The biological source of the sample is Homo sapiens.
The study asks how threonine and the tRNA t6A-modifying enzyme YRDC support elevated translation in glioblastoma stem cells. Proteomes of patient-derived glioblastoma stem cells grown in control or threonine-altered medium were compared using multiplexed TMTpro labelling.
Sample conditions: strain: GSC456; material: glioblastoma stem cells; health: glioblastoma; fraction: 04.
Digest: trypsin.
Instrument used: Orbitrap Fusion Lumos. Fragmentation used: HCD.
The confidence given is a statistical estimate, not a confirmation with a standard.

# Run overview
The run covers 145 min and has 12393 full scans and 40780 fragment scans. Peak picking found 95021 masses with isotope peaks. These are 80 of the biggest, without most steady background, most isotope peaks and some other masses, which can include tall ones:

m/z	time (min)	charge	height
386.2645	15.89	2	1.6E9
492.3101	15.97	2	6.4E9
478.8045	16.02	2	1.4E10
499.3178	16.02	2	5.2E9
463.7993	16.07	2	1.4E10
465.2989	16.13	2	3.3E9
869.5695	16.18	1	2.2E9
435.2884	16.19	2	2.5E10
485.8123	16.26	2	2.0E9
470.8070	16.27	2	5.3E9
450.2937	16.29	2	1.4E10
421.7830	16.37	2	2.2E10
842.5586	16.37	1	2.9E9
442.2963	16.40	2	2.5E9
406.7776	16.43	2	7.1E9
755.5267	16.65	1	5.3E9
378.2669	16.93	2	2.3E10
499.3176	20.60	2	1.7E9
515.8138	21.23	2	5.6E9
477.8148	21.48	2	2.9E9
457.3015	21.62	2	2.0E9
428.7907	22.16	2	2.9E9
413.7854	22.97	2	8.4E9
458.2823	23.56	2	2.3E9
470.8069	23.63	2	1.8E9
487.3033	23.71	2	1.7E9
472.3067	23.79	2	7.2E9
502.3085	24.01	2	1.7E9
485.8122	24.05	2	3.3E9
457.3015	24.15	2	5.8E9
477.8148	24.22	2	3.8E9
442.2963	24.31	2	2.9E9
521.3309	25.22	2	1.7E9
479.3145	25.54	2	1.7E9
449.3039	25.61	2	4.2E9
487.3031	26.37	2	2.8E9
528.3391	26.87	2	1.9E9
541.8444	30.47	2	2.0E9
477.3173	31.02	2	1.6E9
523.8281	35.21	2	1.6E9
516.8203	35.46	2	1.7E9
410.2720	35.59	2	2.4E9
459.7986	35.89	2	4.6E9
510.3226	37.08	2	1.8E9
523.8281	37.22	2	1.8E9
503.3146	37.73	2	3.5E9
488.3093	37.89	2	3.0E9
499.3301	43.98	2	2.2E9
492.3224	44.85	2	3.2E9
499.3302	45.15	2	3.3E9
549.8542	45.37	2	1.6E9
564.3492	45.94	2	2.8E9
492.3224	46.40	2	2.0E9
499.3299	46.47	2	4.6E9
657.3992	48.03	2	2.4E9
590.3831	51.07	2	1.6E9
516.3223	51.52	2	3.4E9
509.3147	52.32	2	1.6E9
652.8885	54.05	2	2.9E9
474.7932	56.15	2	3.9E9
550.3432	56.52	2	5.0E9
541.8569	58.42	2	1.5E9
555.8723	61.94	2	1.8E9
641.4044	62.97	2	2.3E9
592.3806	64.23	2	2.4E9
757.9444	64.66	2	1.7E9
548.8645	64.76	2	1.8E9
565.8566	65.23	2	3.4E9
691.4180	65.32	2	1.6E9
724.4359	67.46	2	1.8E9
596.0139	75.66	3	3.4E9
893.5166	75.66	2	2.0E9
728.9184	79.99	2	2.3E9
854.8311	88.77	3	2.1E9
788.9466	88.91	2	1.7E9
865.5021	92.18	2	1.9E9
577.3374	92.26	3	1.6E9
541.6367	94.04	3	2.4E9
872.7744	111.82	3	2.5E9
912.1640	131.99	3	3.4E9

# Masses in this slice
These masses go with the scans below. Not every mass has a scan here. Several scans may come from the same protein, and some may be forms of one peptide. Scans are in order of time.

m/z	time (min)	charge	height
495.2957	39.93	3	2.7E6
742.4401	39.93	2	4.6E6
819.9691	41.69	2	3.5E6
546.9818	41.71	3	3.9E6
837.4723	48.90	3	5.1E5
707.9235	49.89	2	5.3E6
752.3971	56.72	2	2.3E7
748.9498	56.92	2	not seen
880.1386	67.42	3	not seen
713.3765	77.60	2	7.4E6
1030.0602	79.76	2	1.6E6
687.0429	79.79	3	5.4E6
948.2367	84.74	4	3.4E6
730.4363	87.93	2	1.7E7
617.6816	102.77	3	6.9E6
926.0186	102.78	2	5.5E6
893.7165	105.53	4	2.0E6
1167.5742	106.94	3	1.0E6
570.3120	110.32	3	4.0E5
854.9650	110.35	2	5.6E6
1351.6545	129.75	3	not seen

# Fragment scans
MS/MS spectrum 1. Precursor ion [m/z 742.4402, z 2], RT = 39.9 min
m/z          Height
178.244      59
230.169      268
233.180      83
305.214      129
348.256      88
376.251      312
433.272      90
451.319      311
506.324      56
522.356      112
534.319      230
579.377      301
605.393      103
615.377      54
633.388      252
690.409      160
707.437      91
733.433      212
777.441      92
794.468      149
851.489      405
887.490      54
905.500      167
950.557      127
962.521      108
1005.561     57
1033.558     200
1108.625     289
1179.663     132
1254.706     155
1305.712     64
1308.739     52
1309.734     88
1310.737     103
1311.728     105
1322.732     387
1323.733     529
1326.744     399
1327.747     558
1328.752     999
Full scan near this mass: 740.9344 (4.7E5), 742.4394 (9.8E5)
Ranking:
  [TMTpro]-AGTVGSQGAK[TMTpro] 0.99
Annotation:
whole tag	305.214
a1	348.256
b1	376.251
b2	433.272
y1	451.319
a3	506.324
y2	522.356
b3	534.319
y3	579.377
a4	605.393
b4-H2O	615.377
b4	633.388
b5	690.409
y4	707.437
precursor-H2O 2+	733.433
b6	777.441
y5	794.468
y6	851.489
b7-H2O	887.490
b7	905.500
y7	950.557
b8	962.521
a9	1005.561
b9	1033.558
y9	1108.625

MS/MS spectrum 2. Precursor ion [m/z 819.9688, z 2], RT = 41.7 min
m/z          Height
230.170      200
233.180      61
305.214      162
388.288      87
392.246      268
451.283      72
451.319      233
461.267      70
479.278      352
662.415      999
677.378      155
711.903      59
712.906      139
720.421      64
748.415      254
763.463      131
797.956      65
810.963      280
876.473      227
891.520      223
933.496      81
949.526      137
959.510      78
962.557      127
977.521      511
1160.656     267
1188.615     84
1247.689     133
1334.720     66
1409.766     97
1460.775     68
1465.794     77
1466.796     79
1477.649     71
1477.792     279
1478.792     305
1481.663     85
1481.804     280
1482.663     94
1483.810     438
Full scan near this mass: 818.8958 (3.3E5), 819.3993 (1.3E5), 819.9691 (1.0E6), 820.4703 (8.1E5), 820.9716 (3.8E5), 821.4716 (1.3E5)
Ranking:
  [TMTpro]-SSPTAAGTPNK[TMTpro] 0.99
Annotation:
whole tag	305.214
b1	392.246
a2	451.283
y1	451.319
b2-H2O	461.267
b2	479.278
y3	662.415
b4	677.378
a5	720.421
b5	748.415
y4	763.463
precursor-H2O 2+	810.963
b7	876.473
y6	891.520
a8	949.526
b8-H2O	959.510
y7	962.557
b8	977.521
y9	1160.656
b10	1188.615
y10	1247.689

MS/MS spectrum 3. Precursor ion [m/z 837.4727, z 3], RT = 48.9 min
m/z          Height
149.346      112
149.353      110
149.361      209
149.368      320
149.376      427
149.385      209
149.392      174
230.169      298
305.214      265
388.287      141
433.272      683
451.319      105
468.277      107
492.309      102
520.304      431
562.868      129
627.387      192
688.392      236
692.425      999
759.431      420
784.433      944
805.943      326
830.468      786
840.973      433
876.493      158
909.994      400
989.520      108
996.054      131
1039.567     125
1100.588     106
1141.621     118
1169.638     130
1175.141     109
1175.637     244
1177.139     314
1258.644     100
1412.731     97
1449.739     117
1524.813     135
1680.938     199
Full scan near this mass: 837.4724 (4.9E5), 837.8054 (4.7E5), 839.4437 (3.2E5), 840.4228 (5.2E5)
Ranking:
  [TMTpro]-QSPAAAPGGTDEK[TMTpro]PSGK[TMTpro] 0.99
Annotation:
whole tag	305.214
b1	433.272
y1	451.319
a2	492.309
b2	520.304
y5 2+	562.868
y6 2+	627.387
b4	688.392
y4	692.425
b5	759.431
b6	830.468
y11 2+	840.973
y12 2+	876.493
b13 2+	909.994
y15 2+	996.054
y16 2+	1039.567
y11	1680.938

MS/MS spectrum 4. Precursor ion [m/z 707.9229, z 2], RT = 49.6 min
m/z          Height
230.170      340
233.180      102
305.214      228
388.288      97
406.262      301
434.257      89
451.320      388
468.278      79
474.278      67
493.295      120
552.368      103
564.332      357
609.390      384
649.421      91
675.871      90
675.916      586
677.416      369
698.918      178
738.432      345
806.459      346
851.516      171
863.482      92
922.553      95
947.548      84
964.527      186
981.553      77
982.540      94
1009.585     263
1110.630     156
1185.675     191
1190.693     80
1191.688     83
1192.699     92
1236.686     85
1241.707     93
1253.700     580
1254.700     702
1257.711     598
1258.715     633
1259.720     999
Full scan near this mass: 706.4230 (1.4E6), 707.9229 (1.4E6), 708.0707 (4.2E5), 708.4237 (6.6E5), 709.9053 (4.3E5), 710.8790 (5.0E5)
Ranking:
  [TMTpro]-TSAIEGTK[TMTpro] 0.99
Annotation:
whole tag	305.214
b1	406.262
y1	451.320
b2	493.295
y2	552.368
b3	564.332
y3	609.390
a4	649.421
b4	677.416
precursor-H2O 2+	698.918
y4	738.432
b5	806.459
y5	851.516
b6	863.482
y6	922.553
b7	964.527
y7	1009.585

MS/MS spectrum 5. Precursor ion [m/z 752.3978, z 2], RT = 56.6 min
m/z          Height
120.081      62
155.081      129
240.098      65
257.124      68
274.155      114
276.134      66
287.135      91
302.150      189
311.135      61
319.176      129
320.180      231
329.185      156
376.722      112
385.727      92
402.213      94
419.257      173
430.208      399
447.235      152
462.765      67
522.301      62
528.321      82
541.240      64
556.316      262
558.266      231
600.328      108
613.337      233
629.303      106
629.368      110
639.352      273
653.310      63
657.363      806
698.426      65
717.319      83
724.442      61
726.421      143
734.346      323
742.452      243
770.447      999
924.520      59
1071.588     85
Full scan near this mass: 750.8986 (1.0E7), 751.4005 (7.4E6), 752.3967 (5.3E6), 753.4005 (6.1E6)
Ranking:
  [TMTpro]-NHTIPGFQQAS 0.99
Annotation:
imm F	120.081
internal PG	155.081
internal QQ	257.124
internal FQ	276.134
y3-H2O	287.135
internal PGF	302.150
b1	419.257
internal PGFQ	430.208
b6 2+	462.765
a2	528.321
b2	556.316
internal PGFQQ	558.266
b8 2+	600.328
internal PGFQQA	629.303
a3	629.368
b3-H2O	639.352
b3	657.363
y7-NH3	717.319
y7	734.346
a4	742.452
b4	770.447
b6	924.520
b7	1071.588

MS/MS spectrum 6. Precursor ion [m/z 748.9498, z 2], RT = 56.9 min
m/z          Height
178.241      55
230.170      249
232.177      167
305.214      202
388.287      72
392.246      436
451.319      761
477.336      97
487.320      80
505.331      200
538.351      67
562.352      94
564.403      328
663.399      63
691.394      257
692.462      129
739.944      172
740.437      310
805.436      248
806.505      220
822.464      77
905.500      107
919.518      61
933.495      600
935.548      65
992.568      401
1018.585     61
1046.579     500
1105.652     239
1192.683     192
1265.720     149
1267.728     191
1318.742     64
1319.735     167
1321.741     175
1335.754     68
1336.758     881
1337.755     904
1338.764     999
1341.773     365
Ranking:
  [TMTpro]-SIGENQIK[TMTpro] 0.99
Annotation:
whole tag	305.214
b1	392.246
y1	451.319
a2	477.336
b2-H2O	487.320
b2	505.331
b3	562.352
y2	564.403
a4	663.399
b4	691.394
y3	692.462
precursor-H2O 2+	739.944
precursor-NH3 2+	740.437
b5	805.436
y4	806.505
a6	905.500
b6	933.495
y5	935.548
y6	992.568
a7	1018.585
b7	1046.579
y7	1105.652

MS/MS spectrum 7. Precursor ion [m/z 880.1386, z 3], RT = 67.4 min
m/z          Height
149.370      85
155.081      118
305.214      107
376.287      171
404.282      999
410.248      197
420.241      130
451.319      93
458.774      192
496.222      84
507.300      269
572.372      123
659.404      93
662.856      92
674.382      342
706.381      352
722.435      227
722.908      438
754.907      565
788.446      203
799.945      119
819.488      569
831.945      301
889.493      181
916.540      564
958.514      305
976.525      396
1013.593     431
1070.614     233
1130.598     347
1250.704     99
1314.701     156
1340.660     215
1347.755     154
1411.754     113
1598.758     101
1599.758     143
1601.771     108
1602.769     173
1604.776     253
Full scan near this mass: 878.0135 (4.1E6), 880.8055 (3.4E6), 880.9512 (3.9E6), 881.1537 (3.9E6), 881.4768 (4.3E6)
Ranking:
  [TMTpro]-VPASETSPGPPPM[Oxidation]GPPPPSSK[TMTpro] 0.99
Annotation:
internal PG	155.081
whole tag	305.214
a1	376.287
b1	404.282
y5 2+	410.248
y1	451.319
y6 2+	458.774
internal PPPM[Oxidation]G	496.222
y7 2+	507.300
b3	572.372
b4	659.404
y11-CH4SO 2+	674.382
y11 2+	706.381
y4	722.435
y12-CH4SO 2+	722.908
y12 2+	754.907
b5	788.446
y14-CH4SO 2+	799.945
y5	819.488
y14 2+	831.945
b6	889.493
y6	916.540
b7-H2O	958.514
b7	976.525
y7	1013.593
y8	1070.614
b9	1130.598
y10-CH4SO	1250.704
y10	1314.701
y11-CH4SO	1347.755
y11	1411.754

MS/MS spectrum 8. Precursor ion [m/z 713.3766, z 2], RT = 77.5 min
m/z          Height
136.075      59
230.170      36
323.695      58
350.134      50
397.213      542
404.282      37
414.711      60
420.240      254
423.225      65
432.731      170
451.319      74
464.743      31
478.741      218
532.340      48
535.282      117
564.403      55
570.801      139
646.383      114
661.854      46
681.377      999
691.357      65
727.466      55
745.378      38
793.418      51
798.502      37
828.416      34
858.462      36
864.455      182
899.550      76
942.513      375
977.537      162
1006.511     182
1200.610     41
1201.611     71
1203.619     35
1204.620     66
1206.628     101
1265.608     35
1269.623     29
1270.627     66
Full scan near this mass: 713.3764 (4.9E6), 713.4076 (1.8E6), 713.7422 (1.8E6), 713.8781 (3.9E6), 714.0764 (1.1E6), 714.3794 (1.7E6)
Ranking:
  [TMTpro]-DPNNLFM[Oxidation]VR 0.90
Annotation:
b1	420.240
y5	681.377
b4	745.378
b5	858.462
y8-CH4SO	942.513
y8	1006.511

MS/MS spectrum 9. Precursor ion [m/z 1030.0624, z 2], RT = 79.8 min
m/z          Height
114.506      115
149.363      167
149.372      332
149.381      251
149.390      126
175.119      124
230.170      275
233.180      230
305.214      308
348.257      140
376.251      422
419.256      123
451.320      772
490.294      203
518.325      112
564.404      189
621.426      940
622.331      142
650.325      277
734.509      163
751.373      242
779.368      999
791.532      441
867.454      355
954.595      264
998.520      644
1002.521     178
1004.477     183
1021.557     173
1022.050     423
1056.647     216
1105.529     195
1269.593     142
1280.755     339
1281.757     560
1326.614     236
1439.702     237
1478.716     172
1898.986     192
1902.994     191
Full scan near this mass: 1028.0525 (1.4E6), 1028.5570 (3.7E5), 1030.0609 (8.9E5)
Ranking:
  [TMTpro]-ANC[Carbamidomethyl]EPQTYGIGLK[TMTpro] 0.99
Annotation:
whole tag	305.214
a1	348.257
b1	376.251
y1	451.320
b2	490.294
y2	564.404
y3	621.426
a3	622.331
b3	650.325
y4	734.509
a4	751.373
b4	779.368
y5	791.532
y6	954.595
b6	1004.477
b7	1105.529
y9	1280.755

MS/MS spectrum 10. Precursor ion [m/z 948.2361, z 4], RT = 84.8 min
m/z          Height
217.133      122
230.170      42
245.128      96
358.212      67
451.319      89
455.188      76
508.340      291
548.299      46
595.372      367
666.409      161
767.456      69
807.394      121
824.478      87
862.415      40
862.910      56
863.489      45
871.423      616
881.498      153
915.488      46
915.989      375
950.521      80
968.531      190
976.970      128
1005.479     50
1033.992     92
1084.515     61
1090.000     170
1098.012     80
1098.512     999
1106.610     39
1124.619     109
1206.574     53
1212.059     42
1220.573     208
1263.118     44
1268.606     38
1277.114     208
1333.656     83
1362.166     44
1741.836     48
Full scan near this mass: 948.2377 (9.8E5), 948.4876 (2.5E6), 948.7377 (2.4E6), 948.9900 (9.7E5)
Ranking:
  [TMTpro]-AGDSEQTLQNHQQPNGGEPFLIGVSGGTASGK[TMTpro] 0.99
Annotation:
internal PF-CO	217.133
internal PF	245.128
internal PFL	358.212
y1	451.319
internal PNGGE	455.188
y2	508.340
b3	548.299
y3	595.372
y4	666.409
y5	767.456
b12 2+	807.394
y6	824.478
b13-H2O 2+	862.415
b13-NH3 2+	862.910
y7-H2O	863.489
b13 2+	871.423
y7	881.498
y8-H2O	950.521
y8	968.531
b15 2+	976.970
b16 2+	1005.479
b17 2+	1033.992
b18-NH3 2+	1090.000
b18 2+	1098.512
y10-H2O	1106.610
y10	1124.619
b20-NH3 2+	1212.059
b20 2+	1220.573
b21-NH3 2+	1268.606
b21 2+	1277.114
b22 2+	1333.656
b23 2+	1362.166
b13	1741.836

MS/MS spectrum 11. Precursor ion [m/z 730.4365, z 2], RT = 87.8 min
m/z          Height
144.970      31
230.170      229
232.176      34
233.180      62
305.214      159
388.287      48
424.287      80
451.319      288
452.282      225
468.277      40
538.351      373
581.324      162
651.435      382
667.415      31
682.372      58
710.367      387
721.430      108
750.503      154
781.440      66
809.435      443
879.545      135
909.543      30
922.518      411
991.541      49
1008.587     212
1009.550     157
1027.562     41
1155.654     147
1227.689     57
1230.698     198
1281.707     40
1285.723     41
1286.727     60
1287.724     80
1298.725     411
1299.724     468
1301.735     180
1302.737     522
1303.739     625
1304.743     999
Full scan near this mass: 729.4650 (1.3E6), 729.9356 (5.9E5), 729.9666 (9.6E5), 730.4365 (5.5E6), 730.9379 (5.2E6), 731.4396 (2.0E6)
Ranking:
  [TMTpro]-FEEVLSK[TMTpro] 0.70
  [TMTpro]-FEEVISK[TMTpro] 0.30
Annotation, taking the likeliest candidate:
whole tag	305.214
a1	424.287
y1	451.319
b1	452.282
y2	538.351
b2	581.324
y3	651.435
a3	682.372
b3	710.367
precursor-H2O 2+	721.430
y4	750.503
a4	781.440
b4	809.435
y5	879.545
b5	922.518
b6-H2O	991.541
y6	1008.587
b6	1009.550

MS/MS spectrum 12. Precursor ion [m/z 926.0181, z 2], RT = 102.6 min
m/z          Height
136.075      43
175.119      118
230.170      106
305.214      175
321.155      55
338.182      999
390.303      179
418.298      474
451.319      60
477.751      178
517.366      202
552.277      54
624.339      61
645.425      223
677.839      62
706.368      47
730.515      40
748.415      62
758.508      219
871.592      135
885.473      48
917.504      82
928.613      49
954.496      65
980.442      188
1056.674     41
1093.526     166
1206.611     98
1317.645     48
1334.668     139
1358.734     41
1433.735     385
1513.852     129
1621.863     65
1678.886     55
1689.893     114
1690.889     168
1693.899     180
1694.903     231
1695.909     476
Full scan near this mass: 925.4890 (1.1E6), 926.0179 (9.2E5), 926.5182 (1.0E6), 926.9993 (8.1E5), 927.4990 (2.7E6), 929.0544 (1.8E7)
Ranking:
  [TMTpro]-IVQLLGQNEVDYR 0.99
Annotation:
imm Y	136.075
y1	175.119
whole tag	305.214
y2-NH3	321.155
y2	338.182
a1	390.303
b1	418.298
b2	517.366
y4	552.277
b3	645.425
a4	730.515
b4	758.508
b5	871.592
precursor-NH3 2+	917.504
b6	928.613
y8	980.442
b7	1056.674
y9	1093.526
y10	1206.611
y11-NH3	1317.645
y11	1334.668
y12	1433.735
b11	1513.852

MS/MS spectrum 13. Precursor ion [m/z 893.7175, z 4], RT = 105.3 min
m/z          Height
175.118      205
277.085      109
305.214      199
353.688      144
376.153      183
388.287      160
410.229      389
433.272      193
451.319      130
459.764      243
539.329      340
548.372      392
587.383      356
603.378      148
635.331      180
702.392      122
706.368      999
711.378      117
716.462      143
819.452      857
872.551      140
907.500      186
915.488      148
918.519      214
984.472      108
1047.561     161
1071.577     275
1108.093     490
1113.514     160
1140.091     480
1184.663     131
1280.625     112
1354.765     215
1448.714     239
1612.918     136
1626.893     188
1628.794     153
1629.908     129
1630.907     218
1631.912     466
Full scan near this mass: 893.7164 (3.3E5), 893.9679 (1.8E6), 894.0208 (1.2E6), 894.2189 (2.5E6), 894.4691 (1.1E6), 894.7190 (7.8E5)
Ranking:
  [TMTpro]-YGWSADESGQIFIC[Carbamidomethyl]SQEESIK[TMTpro]PK[TMTpro] 0.90
Annotation:
whole tag	305.214
y1	451.319
y2	548.372
b3	711.378
y10 2+	907.500
b6	984.472
b7	1113.514

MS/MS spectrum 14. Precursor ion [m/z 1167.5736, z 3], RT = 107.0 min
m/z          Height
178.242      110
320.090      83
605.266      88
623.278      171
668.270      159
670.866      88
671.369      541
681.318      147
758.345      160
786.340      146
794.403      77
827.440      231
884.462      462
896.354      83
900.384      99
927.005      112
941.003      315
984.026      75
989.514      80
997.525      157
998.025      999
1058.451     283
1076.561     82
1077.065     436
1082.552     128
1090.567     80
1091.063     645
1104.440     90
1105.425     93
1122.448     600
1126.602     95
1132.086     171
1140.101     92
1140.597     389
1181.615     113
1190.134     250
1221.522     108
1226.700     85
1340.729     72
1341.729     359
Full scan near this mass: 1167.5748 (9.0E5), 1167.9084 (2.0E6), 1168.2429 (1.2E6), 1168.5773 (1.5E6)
Ranking:
  [TMTpro]-TC[Carbamidomethyl]DIK[TMTpro]DPSQNINWVVPEGGGGPAYNGM[Oxidation] 0.99
Annotation:
y3-NH3	320.090
y6	668.270
b6 2+	671.369
b3	681.318
b4	794.403
b9 2+	827.440
b10 2+	884.462
y10	896.354
b11 2+	941.003
b12-NH3 2+	989.514
b12 2+	998.025
y12-CH4SO	1058.451
b13-NH3 2+	1082.552
b13 2+	1091.063
y12-H2O	1104.440
y12-NH3	1105.425
y12	1122.448
b14-NH3 2+	1132.086
b14 2+	1140.597
b15-NH3 2+	1181.615
b15 2+	1190.134
y13	1221.522
b5	1226.700
b6	1341.729

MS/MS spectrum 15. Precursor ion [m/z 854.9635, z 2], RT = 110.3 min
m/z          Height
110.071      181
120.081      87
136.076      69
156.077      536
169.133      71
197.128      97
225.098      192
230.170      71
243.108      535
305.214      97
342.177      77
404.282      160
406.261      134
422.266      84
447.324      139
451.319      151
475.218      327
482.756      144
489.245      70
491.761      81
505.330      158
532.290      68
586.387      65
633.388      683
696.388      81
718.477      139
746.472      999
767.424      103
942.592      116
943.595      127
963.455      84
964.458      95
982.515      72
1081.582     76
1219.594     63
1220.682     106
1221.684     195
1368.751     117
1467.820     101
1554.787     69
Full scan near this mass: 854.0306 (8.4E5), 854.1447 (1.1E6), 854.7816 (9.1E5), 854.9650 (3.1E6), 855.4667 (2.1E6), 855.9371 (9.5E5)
Ranking:
  [TMTpro]-TVQIPVYDFVSH 0.99
Annotation:
imm H	110.071
imm F	120.081
imm Y	136.076
y1	156.077
internal PV-CO	169.133
internal PV	197.128
y2-H2O	225.098
y2	243.108
whole tag	305.214
y3	342.177
b1	406.261
internal PVYD	475.218
y4	489.245
b2	505.330
b3	633.388
a4	718.477
b4	746.472
b6	942.592
b6 isotope	943.595
y8	963.455
y8 isotope	964.458
b8	1220.682

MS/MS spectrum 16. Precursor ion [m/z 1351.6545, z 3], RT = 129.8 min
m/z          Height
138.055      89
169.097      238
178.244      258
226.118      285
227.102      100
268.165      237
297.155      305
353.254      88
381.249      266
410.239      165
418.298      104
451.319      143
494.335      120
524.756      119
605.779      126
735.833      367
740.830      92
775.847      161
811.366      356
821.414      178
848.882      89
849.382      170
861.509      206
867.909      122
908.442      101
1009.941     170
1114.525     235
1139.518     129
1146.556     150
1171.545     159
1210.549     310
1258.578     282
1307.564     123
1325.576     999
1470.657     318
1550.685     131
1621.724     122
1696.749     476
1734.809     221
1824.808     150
Ranking:
  [TMTpro]-LDC[Carbamidomethyl]GASC[Carbamidomethyl]AADPGAALPAVLLGAPEPDSGPGPTQGSWER at M+1 0.90
Annotation:
internal PA	169.097
internal PGA	226.118
internal PE	227.102
internal PAV	268.165
internal PGAA	297.155
internal LPAV	381.249
internal PGAAL	410.239
b1	418.298
internal PAVLL	494.335
y14 2+	735.833
b5	821.414
y16 2+	848.882
y16 2+ isotope	849.382
b6	908.442
y10	1114.525
b8	1139.518
y11	1171.545
b9	1210.549
y12	1258.578
b10-H2O	1307.564
b10	1325.576
y14	1470.657
b13	1550.685
b14	1621.724
y16	1696.749
b15	1734.809
y18	1824.808

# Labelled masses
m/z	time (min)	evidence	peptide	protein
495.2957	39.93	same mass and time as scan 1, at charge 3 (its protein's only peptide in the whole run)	[TMTpro]-AGTVGSQGAK[TMTpro]	P3H3 (rests on one peptide)
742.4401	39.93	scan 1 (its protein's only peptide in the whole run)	[TMTpro]-AGTVGSQGAK[TMTpro]	P3H3 (rests on one peptide)
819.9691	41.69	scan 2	[TMTpro]-SSPTAAGTPNK[TMTpro]	CALD1 (or a close relative)
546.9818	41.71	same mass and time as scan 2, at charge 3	[TMTpro]-SSPTAAGTPNK[TMTpro]	CALD1 (or a close relative)
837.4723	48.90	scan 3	[TMTpro]-QSPAAAPGGTDEK[TMTpro]PSGK[TMTpro]	PSMD2
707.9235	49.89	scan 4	[TMTpro]-TSAIEGTK[TMTpro]	CALD1 (or a close relative)
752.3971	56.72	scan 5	[TMTpro]-NHTIPGFQQAS	SRA1
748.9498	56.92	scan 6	[TMTpro]-SIGENQIK[TMTpro]	CALD1
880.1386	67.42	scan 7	[TMTpro]-VPASETSPGPPPM[Oxidation]GPPPPSSK[TMTpro]	SRA1
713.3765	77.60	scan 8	[TMTpro]-DPNNLFM[Oxidation]VR	PSMD2
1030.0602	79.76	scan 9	[TMTpro]-ANC[Carbamidomethyl]EPQTYGIGLK[TMTpro]	ETFDH
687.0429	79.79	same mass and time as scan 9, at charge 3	[TMTpro]-ANC[Carbamidomethyl]EPQTYGIGLK[TMTpro]	ETFDH
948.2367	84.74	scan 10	[TMTpro]-AGDSEQTLQNHQQPNGGEPFLIGVSGGTASGK[TMTpro]	UCK2
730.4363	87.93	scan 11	[TMTpro]-FEEVLSK[TMTpro] (I or L uncertain)	NIBAN2 (or a close relative)
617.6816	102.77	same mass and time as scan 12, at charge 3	[TMTpro]-IVQLLGQNEVDYR	UCK2
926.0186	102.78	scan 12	[TMTpro]-IVQLLGQNEVDYR	UCK2
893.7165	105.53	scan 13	[TMTpro]-YGWSADESGQIFIC[Carbamidomethyl]SQEESIK[TMTpro]PK[TMTpro]	EIF3K
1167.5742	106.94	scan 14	[TMTpro]-TC[Carbamidomethyl]DIK[TMTpro]DPSQNINWVVPEGGGGPAYNGM[Oxidation]	ETFDH
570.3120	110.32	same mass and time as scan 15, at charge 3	[TMTpro]-TVQIPVYDFVSH	UCK2
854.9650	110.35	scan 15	[TMTpro]-TVQIPVYDFVSH	UCK2
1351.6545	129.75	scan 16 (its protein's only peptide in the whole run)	[TMTpro]-LDC[Carbamidomethyl]GASC[Carbamidomethyl]AADPGAALPAVLLGAPEPDSGPGPTQGSWER at M+1	P3H3 (rests on one peptide)

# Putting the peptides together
- Scans 1 and 16: 2 peptides of Prolyl 3-hydroxylase 3 (P3H3, Q8IVL6). These scans cover residues 75-112 and 524-533 of its 736 residues.
- Scans 2, 4 and 6: 3 peptides of Isoform 4 of Caldesmon (CALD1, Q05682-4). These scans cover residues 202-209, 428-435 and 468-478 of its 538 residues. 2 of the peptides could also come from a close relative.
- Scans 3 and 8: 2 peptides of 26S proteasome non-ATPase regulatory subunit 2 (PSMD2, Q13200). These scans cover residues 15-31 and 755-763 of its 908 residues.
- Scans 5 and 7: 2 peptides of Steroid receptor RNA activator 1 (SRA1, Q9HD15). These scans cover residues 51-71 and 214-224 of its 224 residues.
- Scans 9 and 14: 2 peptides of Electron transfer flavoprotein-ubiquinone oxidoreductase, mitochondrial (ETFDH, Q16134). These scans cover residues 264-276 and 591-617 of its 617 residues.
- Scans 10, 12 and 15: 3 peptides of Uridine-cytidine kinase 2 (UCK2, Q9BZX2). These scans cover residues 2-33, 40-52 and 106-117 of its 261 residues.